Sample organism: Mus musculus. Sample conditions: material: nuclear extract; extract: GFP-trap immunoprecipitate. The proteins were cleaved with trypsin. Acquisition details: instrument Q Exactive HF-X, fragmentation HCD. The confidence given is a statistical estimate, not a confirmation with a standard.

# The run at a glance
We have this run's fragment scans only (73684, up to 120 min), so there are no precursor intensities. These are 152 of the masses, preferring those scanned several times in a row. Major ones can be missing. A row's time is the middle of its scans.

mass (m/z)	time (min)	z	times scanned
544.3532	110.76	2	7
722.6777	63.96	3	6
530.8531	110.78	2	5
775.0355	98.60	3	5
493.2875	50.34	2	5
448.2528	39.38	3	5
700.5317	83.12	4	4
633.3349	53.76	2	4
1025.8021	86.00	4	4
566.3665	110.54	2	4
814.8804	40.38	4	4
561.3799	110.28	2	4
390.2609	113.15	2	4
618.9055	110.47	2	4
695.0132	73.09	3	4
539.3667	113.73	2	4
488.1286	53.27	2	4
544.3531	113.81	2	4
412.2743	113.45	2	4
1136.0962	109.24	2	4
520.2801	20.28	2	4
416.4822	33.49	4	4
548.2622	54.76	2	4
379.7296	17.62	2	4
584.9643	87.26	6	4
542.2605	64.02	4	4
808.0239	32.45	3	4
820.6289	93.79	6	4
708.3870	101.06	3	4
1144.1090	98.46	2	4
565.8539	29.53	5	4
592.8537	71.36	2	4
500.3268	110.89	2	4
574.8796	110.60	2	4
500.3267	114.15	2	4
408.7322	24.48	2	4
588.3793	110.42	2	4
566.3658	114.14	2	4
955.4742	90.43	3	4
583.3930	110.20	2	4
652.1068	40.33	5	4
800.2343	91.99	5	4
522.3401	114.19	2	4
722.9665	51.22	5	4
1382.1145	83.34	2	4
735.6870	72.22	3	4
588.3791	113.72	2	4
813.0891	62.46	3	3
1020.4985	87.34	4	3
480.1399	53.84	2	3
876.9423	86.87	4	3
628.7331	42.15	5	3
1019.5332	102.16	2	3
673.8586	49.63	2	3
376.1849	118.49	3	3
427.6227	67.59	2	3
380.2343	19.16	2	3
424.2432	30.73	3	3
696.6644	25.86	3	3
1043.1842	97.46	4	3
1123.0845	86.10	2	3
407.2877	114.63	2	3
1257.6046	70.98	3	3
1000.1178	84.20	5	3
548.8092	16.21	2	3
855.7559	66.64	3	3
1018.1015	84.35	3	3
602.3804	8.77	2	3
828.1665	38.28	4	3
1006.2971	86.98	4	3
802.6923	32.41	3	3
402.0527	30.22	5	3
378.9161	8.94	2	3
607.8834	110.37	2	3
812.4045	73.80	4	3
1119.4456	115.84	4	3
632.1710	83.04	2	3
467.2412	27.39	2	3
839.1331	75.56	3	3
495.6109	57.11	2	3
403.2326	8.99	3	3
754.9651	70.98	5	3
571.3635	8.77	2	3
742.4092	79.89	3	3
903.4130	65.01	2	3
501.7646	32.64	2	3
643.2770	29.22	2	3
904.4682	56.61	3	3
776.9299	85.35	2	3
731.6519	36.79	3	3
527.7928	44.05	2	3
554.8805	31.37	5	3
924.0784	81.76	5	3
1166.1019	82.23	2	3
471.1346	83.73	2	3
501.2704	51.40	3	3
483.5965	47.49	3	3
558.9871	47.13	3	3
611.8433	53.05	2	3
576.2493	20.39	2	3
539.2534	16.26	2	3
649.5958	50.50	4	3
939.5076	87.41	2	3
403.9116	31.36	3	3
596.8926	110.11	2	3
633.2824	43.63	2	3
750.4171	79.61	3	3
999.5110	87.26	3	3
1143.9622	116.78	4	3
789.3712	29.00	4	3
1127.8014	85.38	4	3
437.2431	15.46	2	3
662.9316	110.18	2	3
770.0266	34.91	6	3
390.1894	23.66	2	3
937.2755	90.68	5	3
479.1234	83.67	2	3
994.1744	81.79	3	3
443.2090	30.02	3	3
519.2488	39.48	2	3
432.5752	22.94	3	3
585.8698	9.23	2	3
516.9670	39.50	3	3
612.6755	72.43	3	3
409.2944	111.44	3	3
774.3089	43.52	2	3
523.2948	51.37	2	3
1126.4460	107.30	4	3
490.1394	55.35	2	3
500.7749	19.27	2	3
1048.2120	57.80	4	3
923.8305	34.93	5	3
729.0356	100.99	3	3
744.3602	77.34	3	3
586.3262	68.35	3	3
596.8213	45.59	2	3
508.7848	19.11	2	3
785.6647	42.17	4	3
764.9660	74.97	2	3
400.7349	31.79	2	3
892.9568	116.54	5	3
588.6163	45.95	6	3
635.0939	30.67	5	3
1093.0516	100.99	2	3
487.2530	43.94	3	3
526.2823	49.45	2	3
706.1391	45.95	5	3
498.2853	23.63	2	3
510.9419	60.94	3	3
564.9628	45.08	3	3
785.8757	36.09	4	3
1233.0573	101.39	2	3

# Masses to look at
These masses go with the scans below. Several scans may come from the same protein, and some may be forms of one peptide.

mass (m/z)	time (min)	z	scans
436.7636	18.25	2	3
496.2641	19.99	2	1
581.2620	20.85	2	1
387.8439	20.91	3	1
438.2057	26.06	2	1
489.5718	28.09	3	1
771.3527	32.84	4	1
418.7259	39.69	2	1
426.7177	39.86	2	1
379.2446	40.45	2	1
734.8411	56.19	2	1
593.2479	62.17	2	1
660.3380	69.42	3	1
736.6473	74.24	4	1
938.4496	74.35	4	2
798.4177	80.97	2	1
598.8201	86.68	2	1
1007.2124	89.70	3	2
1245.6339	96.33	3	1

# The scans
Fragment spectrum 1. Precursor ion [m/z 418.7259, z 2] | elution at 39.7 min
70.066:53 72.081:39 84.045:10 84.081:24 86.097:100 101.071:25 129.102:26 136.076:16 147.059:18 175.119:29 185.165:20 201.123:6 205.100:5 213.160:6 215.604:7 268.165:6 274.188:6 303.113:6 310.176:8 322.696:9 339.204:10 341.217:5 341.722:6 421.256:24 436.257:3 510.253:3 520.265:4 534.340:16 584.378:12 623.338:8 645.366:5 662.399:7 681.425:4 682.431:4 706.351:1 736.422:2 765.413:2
Match: ACQIFVR
Conf.: 99%
Interpreted peaks: [(175.119, "y1 +R"), (274.188, "y2 +V"), (421.256, "y3 +F"), (534.340, "y4 +I"), (662.399, "y5 +Q"), (765.413, "y6 +C"), (303.113, "b3 +ACQ"), (645.366, "y5-NH3"), (147.059, "a2"), (72.081, "V immonium"), (84.045, "Q-NH3 immonium"), (86.097, "L/I immonium"), (101.071, "Q immonium")]

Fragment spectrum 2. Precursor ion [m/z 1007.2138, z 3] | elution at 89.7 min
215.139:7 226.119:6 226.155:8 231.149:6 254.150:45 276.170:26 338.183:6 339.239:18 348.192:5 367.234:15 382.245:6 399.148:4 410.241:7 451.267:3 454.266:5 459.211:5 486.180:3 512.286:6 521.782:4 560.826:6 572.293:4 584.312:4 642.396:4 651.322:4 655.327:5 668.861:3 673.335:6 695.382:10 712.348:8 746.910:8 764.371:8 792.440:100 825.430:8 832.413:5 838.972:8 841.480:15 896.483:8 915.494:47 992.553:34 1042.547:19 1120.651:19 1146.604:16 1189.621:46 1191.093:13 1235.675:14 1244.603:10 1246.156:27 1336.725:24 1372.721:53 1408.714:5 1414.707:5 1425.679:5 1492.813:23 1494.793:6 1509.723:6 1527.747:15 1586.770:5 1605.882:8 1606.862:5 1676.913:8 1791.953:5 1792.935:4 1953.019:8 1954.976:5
Match: FKPGVISEELQDALGVTDKSLPPFIYR
Conf.: 99%
Interpreted peaks: [(338.183, "y2 +YR"), (451.267, "y3 +I"), (695.382, "y5 +PF"), (348.192, "y5++"), (792.440, "y6 +P"), (992.553, "y8 +SL"), (1120.651, "y9 +K"), (560.826, "y9++"), (1235.675, "y10 +D"), (1336.725, "y11 +T"), (668.861, "y11++"), (1492.813, "y13 +GV"), (746.910, "y13++"), (1605.882, "y14 +L"), (1676.913, "y15 +A"), (838.972, "y15++"), (1791.953, "y16 +D"), (896.483, "y16++"), (1189.621, "y21++"), (1246.156, "y22++ +I"), (1372.721, "y25++ +PGV"), (276.170, "b2 +FK"), (642.396, "b6"), (1414.707, "b13"), (512.286, "b5-NH3"), (226.155, "int KP"), (254.150, "int PGV"), (367.234, "int PGVI"), (382.245, "int KPGV"), (454.266, "int PGVIS"), (459.211, "int ISEE")]

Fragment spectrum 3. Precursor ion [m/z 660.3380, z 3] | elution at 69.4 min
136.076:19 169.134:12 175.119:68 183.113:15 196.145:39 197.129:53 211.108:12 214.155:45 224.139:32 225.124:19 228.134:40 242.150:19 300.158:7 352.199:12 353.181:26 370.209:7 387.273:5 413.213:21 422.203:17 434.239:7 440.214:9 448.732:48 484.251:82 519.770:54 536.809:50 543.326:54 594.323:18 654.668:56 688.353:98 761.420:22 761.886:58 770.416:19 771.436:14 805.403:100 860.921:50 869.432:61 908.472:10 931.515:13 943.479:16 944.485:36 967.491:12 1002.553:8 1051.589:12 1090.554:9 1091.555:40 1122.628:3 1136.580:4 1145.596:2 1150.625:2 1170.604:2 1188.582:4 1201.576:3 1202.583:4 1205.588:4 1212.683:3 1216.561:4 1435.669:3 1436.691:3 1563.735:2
Match: QLQSFGMDVTLLEARDR
Conf.: 90%
Interpreted peaks: [(175.119, "y1 +R"), (536.809, "y9++"), (594.323, "y10++ +D"), (688.353, "y12++ +GM"), (761.886, "y13++ +F"), (805.403, "y14++ +S"), (869.432, "y15++ +Q"), (242.150, "b2 +QL"), (370.209, "b3 +Q"), (1170.604, "y10-NH3"), (860.921, "y15-NH3++"), (224.139, "b2-H2O"), (225.124, "b2-NH3"), (352.199, "b3-H2O"), (353.181, "b3-NH3"), (440.214, "b4-NH3"), (1202.583, "b11-H2O"), (214.155, "a2"), (654.668, "precursor-NH3+++")]
Probably mixed in: LNFGDDIPSALR [z=2] - b2 228.134, y5 543.326, y7 771.436, y9 943.479, y10 1090.554

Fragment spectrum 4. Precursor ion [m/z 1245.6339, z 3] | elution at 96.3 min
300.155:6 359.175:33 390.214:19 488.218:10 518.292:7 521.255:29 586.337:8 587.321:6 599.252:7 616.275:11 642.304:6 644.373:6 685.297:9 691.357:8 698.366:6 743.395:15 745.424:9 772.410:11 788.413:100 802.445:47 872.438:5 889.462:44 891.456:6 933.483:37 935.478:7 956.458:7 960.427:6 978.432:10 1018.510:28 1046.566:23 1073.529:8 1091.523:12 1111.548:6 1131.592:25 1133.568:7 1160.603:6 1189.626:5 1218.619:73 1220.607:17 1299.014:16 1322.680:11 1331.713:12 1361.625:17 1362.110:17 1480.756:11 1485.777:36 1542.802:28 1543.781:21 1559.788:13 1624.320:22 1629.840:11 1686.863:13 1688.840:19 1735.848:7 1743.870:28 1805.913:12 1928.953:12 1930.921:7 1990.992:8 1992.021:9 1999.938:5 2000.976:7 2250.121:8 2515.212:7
Match: NMLEGASAGFLKPTGLFAGQGGSGPGLSLETPGIMGWK as its M+1 isotope
Conf.: 98%
Interpreted peaks: [(390.214, "y3 +GWK"), (521.255, "y4 +M"), (691.357, "y6 +GI"), (788.413, "y7 +P"), (889.462, "y8 +T"), (1018.510, "y9 +E"), (1131.592, "y10 +L"), (1218.619, "y11 +S"), (1331.713, "y12 +L"), (1485.777, "y14 +PG"), (743.395, "y14++"), (1542.802, "y15 +G"), (1629.840, "y16 +S"), (1686.863, "y17 +G"), (1743.870, "y18 +G"), (872.438, "y18++"), (1928.953, "y20 +GQ"), (1480.756, "y30++"), (1559.788, "y32++ +SA"), (359.175, "b3 +NML"), (488.218, "b4 +E"), (616.275, "b6 +GA"), (978.432, "b10"), (1091.523, "b11 +L"), (1805.913, "b18"), (1990.992, "b20 +GQ"), (956.458, "y20-NH3++"), (599.252, "b6-NH3"), (685.297, "b7-H2O"), (960.427, "b10-H2O"), (300.155, "int LEG"), (587.321, "int PTGLFA"), (642.304, "int PGIMGW")]

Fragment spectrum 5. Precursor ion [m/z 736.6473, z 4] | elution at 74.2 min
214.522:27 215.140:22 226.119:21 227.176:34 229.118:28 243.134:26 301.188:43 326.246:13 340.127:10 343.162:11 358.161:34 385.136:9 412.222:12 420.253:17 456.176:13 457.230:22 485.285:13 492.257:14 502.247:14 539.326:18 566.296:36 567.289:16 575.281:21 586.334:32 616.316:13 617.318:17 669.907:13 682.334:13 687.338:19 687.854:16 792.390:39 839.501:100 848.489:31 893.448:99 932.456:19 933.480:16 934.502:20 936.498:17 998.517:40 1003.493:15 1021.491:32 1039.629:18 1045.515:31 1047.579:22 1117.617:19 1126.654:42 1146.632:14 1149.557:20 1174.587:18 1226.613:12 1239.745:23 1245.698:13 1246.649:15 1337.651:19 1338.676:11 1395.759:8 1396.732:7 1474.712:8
Match: ILSHDPETQQVDIEVLSSLPALKEPGK
Conf.: 99%
Interpreted peaks: [(301.188, "y3 +PGK"), (839.501, "y8"), (420.253, "y8++"), (1039.629, "y10 +SL"), (1126.654, "y11 +S"), (1239.745, "y12 +L"), (669.907, "y13++ +V"), (848.489, "y16++ +DIE"), (227.176, "b2 +IL"), (566.296, "b5 +SHD"), (792.390, "b7 +PE"), (893.448, "b8 +T"), (1021.491, "b9 +Q"), (1149.557, "b10 +Q"), (575.281, "b10++"), (682.334, "b12++ +VD"), (412.222, "y4-H2O"), (1003.493, "b9-H2O"), (502.247, "b9-H2O++"), (215.140, "int IE-CO"), (229.118, "int DI"), (243.134, "int IE"), (340.127, "int SHD"), (343.162, "int QVD"), (358.161, "int DIE"), (457.230, "int VDIE")]
Probably mixed in: YQQQYLQPLPLTHYELVTDTFGHR [z=4] - y5 617.318, y10 1174.587, y11 1337.651, y12 1474.712

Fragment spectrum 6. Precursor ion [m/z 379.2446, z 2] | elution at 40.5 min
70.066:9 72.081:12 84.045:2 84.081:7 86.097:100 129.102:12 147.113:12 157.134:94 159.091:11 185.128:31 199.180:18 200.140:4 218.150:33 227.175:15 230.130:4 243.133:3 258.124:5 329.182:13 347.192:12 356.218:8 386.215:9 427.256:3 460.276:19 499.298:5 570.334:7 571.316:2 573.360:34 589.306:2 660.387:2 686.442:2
Match: ALLLEAK
Conf.: 99%
Interpreted peaks: [(147.113, "y1 +K"), (218.150, "y2 +A"), (347.192, "y3 +E"), (460.276, "y4 +L"), (573.360, "y5 +L"), (686.442, "y6 +L"), (185.128, "b2 +AL"), (129.102, "y1-H2O"), (200.140, "y2-H2O"), (329.182, "y3-H2O"), (157.134, "a2"), (199.180, "int LL-CO"), (227.175, "int LL"), (243.133, "int LE"), (356.218, "int LLE"), (427.256, "int LLEA"), (84.045, "E-H2O immonium"), (84.081, "K-NH3 immonium"), (86.097, "L/I immonium")]

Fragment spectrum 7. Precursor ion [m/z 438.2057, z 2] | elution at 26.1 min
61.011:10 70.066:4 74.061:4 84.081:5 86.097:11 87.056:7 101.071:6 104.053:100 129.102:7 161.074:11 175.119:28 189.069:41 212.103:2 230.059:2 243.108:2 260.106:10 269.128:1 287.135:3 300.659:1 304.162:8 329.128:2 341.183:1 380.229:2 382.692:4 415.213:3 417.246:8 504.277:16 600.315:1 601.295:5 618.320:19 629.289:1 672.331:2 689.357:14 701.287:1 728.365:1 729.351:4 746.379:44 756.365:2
Match: unidentified

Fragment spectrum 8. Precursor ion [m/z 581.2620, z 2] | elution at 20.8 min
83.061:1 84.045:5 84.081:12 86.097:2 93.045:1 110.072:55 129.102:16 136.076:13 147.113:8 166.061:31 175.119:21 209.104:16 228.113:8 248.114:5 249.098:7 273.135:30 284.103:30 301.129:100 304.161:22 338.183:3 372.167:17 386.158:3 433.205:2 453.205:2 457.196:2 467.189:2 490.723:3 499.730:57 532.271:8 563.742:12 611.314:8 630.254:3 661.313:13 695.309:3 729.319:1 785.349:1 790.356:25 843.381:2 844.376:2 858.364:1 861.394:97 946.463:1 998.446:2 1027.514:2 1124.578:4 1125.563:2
Match: YHAEEVEER
Conf.: 99%
Interpreted peaks: [(175.119, "y1 +R"), (304.161, "y2 +E"), (433.205, "y3 +E"), (532.271, "y4 +V"), (661.313, "y5 +E"), (790.356, "y6 +E"), (861.394, "y7 +A"), (998.446, "y8 +H"), (499.730, "y8++"), (301.129, "b2 +YH"), (372.167, "b3 +A"), (630.254, "b5 +EE"), (729.319, "b6 +V"), (858.364, "b7 +E"), (843.381, "y7-H2O"), (844.376, "y7-NH3"), (490.723, "y8-H2O++"), (273.135, "a2"), (209.104, "int HA"), (467.189, "int HAEE"), (84.045, "E-H2O immonium"), (110.072, "H immonium"), (136.076, "Y immonium")]

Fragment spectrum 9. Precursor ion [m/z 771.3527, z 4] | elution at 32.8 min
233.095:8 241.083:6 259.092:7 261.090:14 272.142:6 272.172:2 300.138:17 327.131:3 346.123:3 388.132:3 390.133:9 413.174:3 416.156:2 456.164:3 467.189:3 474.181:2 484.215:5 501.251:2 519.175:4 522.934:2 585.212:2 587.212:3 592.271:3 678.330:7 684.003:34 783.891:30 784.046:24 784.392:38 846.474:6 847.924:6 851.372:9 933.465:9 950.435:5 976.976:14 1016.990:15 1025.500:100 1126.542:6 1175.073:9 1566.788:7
Match: MEEESGAPCVPSGNGAPGPKGEERPTQNEK
Conf.: 90%
Interpreted peaks: [(501.251, "y8++"), (1566.788, "y14"), (783.891, "y14++"), (522.934, "y14+++"), (847.924, "y16++ +GA"), (933.465, "y18++ +GN"), (976.976, "y19++ +S"), (1025.500, "y20++ +P"), (684.003, "y20+++"), (1126.542, "y22++ +CV"), (1175.073, "y23++ +P"), (261.090, "b2 +ME"), (390.133, "b3 +E"), (519.175, "b4 +E"), (1016.990, "y20-NH3++"), (233.095, "a2"), (241.083, "int EE-H2O"), (259.092, "int EE"), (300.138, "int PCV"), (346.123, "int EES"), (388.132, "int EEE"), (484.215, "int PSGNGA"), (784.392, "y14++ isotope")]

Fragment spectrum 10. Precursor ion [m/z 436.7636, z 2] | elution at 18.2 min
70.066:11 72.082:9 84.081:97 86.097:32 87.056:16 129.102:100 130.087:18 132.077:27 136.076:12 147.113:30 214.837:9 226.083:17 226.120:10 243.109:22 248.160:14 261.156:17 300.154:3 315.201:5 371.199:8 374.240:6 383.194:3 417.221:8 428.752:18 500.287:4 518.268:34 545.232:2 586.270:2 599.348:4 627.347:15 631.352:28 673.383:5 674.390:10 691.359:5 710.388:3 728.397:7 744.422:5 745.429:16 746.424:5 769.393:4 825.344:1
Match: KAAEVLNK
Conf.: 85%
Close rivals: none of these (15%)
Interpreted peaks: [(147.113, "y1 +K"), (261.156, "y2 +N"), (374.240, "y3 +L"), (673.383, "y6 +AEV"), (744.422, "y7 +A"), (129.102, "y1-H2O"), (130.087, "y1-NH3"), (383.194, "b4-NH3"), (72.082, "V immonium"), (84.081, "K-NH3 immonium"), (86.097, "L/I immonium"), (87.056, "N immonium")]

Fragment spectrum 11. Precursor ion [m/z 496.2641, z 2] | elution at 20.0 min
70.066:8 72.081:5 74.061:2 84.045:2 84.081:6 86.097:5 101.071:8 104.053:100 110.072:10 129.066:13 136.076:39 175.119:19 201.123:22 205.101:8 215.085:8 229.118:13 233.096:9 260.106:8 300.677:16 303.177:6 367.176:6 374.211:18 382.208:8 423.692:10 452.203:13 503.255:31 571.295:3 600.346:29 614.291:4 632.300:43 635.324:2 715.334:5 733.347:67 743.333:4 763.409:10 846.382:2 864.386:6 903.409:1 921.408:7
Match: unidentified
A peptide near this m/z would explain some peaks: AGMTEEAQR [z=2] - b2 129.066, y1 175.119, b3 260.106, y2 303.177, y4 503.255, y5 632.300, y6 733.347, y7 864.386, y8 921.408

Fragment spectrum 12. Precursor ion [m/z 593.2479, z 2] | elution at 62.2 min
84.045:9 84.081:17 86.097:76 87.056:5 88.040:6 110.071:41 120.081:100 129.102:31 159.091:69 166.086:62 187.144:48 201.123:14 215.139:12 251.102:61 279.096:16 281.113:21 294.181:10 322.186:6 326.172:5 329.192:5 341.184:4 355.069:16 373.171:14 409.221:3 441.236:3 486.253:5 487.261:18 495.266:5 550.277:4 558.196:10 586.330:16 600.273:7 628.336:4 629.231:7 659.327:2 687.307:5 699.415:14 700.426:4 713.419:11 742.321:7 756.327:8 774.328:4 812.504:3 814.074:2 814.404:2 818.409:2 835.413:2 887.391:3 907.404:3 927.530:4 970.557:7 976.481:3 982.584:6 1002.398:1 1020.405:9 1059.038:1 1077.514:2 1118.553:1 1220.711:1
Match: DYLAHSSMDF
Conf.: 99%
Interpreted peaks: [(166.086, "y1 +F"), (281.113, "y2 +D"), (907.404, "y8"), (279.096, "b2 +DY"), (600.273, "b5 +LAH"), (687.307, "b6 +S"), (774.328, "b7 +S"), (1020.405, "b9 +MD"), (756.327, "b7-H2O"), (1002.398, "b9-H2O"), (88.040, "a1"), (251.102, "a2"), (322.186, "int LAH"), (409.221, "int LAHS"), (86.097, "L/I immonium"), (110.071, "H immonium"), (120.081, "F immonium")]
Probably mixed in: SGIDILVGTPGR [z=2] - y3 329.192, b4 373.171, b5 486.253, y5 487.261, y6 586.330, y7 699.415

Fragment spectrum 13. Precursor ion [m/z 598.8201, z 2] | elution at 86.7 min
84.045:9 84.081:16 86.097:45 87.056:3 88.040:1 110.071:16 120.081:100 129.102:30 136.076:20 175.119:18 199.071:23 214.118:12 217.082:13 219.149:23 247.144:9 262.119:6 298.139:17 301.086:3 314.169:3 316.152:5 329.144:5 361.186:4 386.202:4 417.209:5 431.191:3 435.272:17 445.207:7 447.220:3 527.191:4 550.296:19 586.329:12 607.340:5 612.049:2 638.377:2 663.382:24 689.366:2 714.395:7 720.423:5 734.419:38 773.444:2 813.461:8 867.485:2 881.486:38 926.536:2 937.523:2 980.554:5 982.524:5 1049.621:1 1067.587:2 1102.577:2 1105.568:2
Match: ESVFALDFLR
Conf.: 99%
Interpreted peaks: [(175.119, "y1 +R"), (435.272, "y3 +FL"), (550.296, "y4 +D"), (663.382, "y5 +L"), (734.419, "y6 +A"), (881.486, "y7 +F"), (980.554, "y8 +V"), (1067.587, "y9 +S"), (217.082, "b2 +ES"), (316.152, "b3 +V"), (199.071, "b2-H2O"), (298.139, "b3-H2O"), (445.207, "b4-H2O"), (219.149, "int VF-CO"), (247.144, "int VF"), (447.220, "int FALD"), (84.045, "E-H2O immonium"), (86.097, "L/I immonium"), (88.040, "D immonium"), (120.081, "F immonium")]

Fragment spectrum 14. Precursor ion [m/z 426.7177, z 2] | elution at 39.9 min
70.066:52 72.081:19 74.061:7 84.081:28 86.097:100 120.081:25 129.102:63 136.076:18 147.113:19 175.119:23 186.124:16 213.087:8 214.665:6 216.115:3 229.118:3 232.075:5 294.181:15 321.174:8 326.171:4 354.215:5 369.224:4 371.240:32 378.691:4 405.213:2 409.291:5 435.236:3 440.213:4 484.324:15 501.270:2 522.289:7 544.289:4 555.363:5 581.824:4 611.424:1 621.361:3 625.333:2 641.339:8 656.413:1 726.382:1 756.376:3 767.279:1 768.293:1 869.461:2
Match: GCAVVEFK
Conf.: 95%
Interpreted peaks: [(147.113, "y1 +K"), (294.181, "y2 +F"), (522.289, "y4 +VE"), (621.361, "y5 +V"), (232.075, "b3 +GCA"), (129.102, "y1-H2O"), (405.213, "y3-H2O"), (72.081, "V immonium"), (84.081, "K-NH3 immonium"), (120.081, "F immonium")]

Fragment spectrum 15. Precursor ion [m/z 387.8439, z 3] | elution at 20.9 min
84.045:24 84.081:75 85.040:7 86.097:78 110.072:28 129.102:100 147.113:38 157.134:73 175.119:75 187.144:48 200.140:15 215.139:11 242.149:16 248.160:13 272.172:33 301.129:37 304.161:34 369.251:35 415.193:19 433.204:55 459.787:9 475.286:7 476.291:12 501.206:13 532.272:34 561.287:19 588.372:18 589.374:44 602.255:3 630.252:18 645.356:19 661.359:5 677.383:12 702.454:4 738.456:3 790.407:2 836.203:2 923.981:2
Same neutral mass as scan 8, at another charge and at about the same time. Recurring here: that scan's b2, b5, y1, y2, y3 and y4.
Match: YHAEEVEER
Conf.: 99%
Interpreted peaks: [(175.119, "y1 +R"), (304.161, "y2 +E"), (433.204, "y3 +E"), (532.272, "y4 +V"), (301.129, "b2 +YH"), (501.206, "b4 +AE"), (630.252, "b5 +E"), (415.193, "y3-H2O"), (602.255, "a5"), (84.045, "E-H2O immonium"), (110.072, "H immonium")]

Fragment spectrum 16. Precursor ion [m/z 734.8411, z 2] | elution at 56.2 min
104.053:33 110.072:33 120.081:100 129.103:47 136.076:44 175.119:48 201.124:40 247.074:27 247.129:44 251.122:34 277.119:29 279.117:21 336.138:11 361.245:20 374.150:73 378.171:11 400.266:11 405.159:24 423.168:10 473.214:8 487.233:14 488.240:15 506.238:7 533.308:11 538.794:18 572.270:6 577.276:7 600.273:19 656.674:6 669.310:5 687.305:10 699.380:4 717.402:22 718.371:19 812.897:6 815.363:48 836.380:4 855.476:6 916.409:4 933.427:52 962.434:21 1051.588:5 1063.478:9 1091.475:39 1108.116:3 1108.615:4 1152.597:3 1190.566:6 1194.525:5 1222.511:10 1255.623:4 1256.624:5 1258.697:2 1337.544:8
Match: MFGSIPMQACQQK
Conf.: 99%
Interpreted peaks: [(506.238, "y4"), (577.276, "y5 +A"), (836.380, "y7 +MQ"), (933.427, "y8 +P"), (1190.566, "y11 +GSI"), (279.117, "b2 +MF"), (336.138, "b3 +G"), (423.168, "b4 +S"), (1194.525, "b11"), (129.103, "y1-H2O"), (916.409, "y8-NH3"), (405.159, "b4-H2O"), (251.122, "a2"), (104.053, "M immonium"), (120.081, "F immonium")]

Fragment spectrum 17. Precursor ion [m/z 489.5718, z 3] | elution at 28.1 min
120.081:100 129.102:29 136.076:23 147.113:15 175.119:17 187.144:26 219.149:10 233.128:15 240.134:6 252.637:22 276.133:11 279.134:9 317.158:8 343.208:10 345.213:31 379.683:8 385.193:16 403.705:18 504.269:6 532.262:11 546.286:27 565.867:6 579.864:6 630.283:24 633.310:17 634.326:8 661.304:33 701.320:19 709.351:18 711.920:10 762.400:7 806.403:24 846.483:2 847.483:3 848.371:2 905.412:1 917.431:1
Match: GGNRFEPYSNPTK
Conf.: 99%
Interpreted peaks: [(147.113, "y1 +K"), (345.213, "y3 +PT"), (546.286, "y5 +SN"), (709.351, "y6 +Y"), (806.403, "y7 +P"), (403.705, "y7++"), (385.193, "b4"), (532.262, "b5 +F"), (661.304, "b6 +E"), (379.683, "b7++ +P"), (129.102, "y1-H2O"), (917.431, "y8-H2O"), (504.269, "a5"), (633.310, "a6"), (120.081, "F immonium"), (136.076, "Y immonium")]

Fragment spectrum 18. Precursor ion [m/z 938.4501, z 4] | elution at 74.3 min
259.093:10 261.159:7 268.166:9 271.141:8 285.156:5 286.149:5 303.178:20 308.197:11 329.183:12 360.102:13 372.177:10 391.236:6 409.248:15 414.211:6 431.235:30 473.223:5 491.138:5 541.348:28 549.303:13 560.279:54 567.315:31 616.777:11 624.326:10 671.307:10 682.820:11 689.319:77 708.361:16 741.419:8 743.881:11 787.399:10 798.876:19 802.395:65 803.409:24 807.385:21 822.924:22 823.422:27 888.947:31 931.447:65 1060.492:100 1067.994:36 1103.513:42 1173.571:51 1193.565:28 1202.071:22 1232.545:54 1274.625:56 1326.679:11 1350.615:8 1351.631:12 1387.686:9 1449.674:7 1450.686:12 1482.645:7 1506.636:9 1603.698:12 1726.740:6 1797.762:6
Match: GTPPLTPSDSPQARPAASAMDEDALTLEELEEQQR
Conf.: 90%
Interpreted peaks: [(303.178, "y2 +QR"), (431.235, "y3 +Q"), (560.279, "y4 +E"), (689.319, "y5 +E"), (802.395, "y6 +L"), (931.447, "y7 +E"), (1060.492, "y8 +E"), (1173.571, "y9 +L"), (1274.625, "y10 +T"), (1387.686, "y11 +L"), (567.315, "b6"), (787.399, "b16++"), (822.924, "b17++ +A"), (286.149, "y2-NH3"), (414.211, "y3-NH3"), (671.307, "y5-H2O"), (549.303, "b6-H2O"), (259.093, "int EE"), (308.197, "int PPL"), (360.102, "int DED"), (372.177, "int LEE"), (473.223, "int TLEE"), (823.422, "b17++ isotope")]

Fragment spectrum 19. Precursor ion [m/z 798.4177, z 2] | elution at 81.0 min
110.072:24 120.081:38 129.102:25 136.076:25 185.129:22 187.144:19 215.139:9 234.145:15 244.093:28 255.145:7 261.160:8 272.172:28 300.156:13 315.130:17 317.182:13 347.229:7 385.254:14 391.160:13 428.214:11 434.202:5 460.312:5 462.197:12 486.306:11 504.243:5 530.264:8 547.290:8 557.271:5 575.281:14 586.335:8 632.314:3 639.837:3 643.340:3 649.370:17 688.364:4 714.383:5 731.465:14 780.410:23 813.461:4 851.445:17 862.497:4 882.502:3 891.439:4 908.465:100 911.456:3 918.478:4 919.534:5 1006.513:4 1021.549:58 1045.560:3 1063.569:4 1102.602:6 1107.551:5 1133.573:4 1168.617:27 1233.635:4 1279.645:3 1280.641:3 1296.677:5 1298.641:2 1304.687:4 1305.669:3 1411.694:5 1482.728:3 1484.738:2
Match: IADQFLGAMYTLPR
Conf.: 99%
Interpreted peaks: [(272.172, "y2 +PR"), (385.254, "y3 +L"), (486.306, "y4 +T"), (649.370, "y5 +Y"), (780.410, "y6 +M"), (851.445, "y7 +A"), (908.465, "y8 +G"), (1021.549, "y9 +L"), (1168.617, "y10 +F"), (1296.677, "y11 +Q"), (1411.694, "y12 +D"), (1482.728, "y13 +A"), (185.129, "b2 +IA"), (300.156, "b3 +D"), (428.214, "b4 +Q"), (575.281, "b5 +F"), (688.364, "b6 +L"), (255.145, "y2-NH3"), (891.439, "y8-NH3"), (1279.645, "y11-NH3"), (639.837, "y11-H2O++"), (557.271, "b5-H2O"), (547.290, "a5"), (187.144, "int TL-CO"), (215.139, "int TL"), (244.093, "int DQ"), (261.160, "int FL"), (315.130, "int ADQ"), (391.160, "int DQF"), (462.197, "int ADQF"), (504.243, "int DQFL"), (120.081, "F immonium"), (136.076, "Y immonium"), (1280.641, "y11-NH3 isotope")]

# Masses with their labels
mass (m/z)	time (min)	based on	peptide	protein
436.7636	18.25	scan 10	KAAEVLNK	Hnrnpm
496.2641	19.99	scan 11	unassigned	-
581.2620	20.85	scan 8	YHAEEVEER	Zcchc8
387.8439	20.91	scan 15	YHAEEVEER	Zcchc8
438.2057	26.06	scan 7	unassigned	-
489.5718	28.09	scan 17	GGNRFEPYSNPTK	Hnrnpm
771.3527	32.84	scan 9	MEEESGAPCVPSGNGAPGPKGEERPTQNEK	Hnrnpm
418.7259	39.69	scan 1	ACQIFVR	Hnrnpm
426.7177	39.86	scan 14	GCAVVEFK	Hnrnpm
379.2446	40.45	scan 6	ALLLEAK	Ddx41
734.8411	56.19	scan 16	MFGSIPMQACQQK	Zcchc8
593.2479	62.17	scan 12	DYLAHSSMDF	Ddx41
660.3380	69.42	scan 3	QLQSFGMDVTLLEARDR	Kdm1a
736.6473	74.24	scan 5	ILSHDPETQQVDIEVLSSLPALKEPGK	Coil
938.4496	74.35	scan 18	GTPPLTPSDSPQARPAASAMDEDALTLEELEEQQR	Zcchc8
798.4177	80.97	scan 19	IADQFLGAMYTLPR	Kdm1a
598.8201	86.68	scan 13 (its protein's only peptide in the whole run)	ESVFALDFLR	Surf6 (rests on one peptide)
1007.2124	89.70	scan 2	FKPGVISEELQDALGVTDKSLPPFIYR	Zcchc8
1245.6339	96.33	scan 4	NMLEGASAGFLKPTGLFAGQGGSGPGLSLETPGIMGWK as its M+1 isotope	Coil

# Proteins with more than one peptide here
- Scans 1, 9, 10, 14 and 17: 5 peptides of Heterogeneous nuclear ribonucleoprotein M (Hnrnpm, Q9D0E1). These scans cover residues 18-47, 56-68, 112-119, 126-133 and 651-657 of its 729 residues.
- Scans 2, 8, 15, 16 and 18: 4 peptides of Zinc finger CCHC domain-containing protein 8 (Zcchc8, Q9CYA6). These scans cover residues 277-285, 289-315, 386-398 and 494-528 of its 709 residues.
- Scans 3 and 19: 2 peptides of Lysine-specific histone demethylase 1A (Kdm1a, Q6ZQ88). These scans cover residues 297-313 and 826-839 of its 853 residues.
- Scans 4 and 5: 2 peptides of Coilin (Coil, Q5SU73). These scans cover residues 329-366 and 497-523 of its 570 residues.
- Scans 6 and 12: 2 peptides of Probable ATP-dependent RNA helicase DDX41 (Ddx41, Q91VN6). These scans cover residues 550-556 and 613-622 of its 622 residues.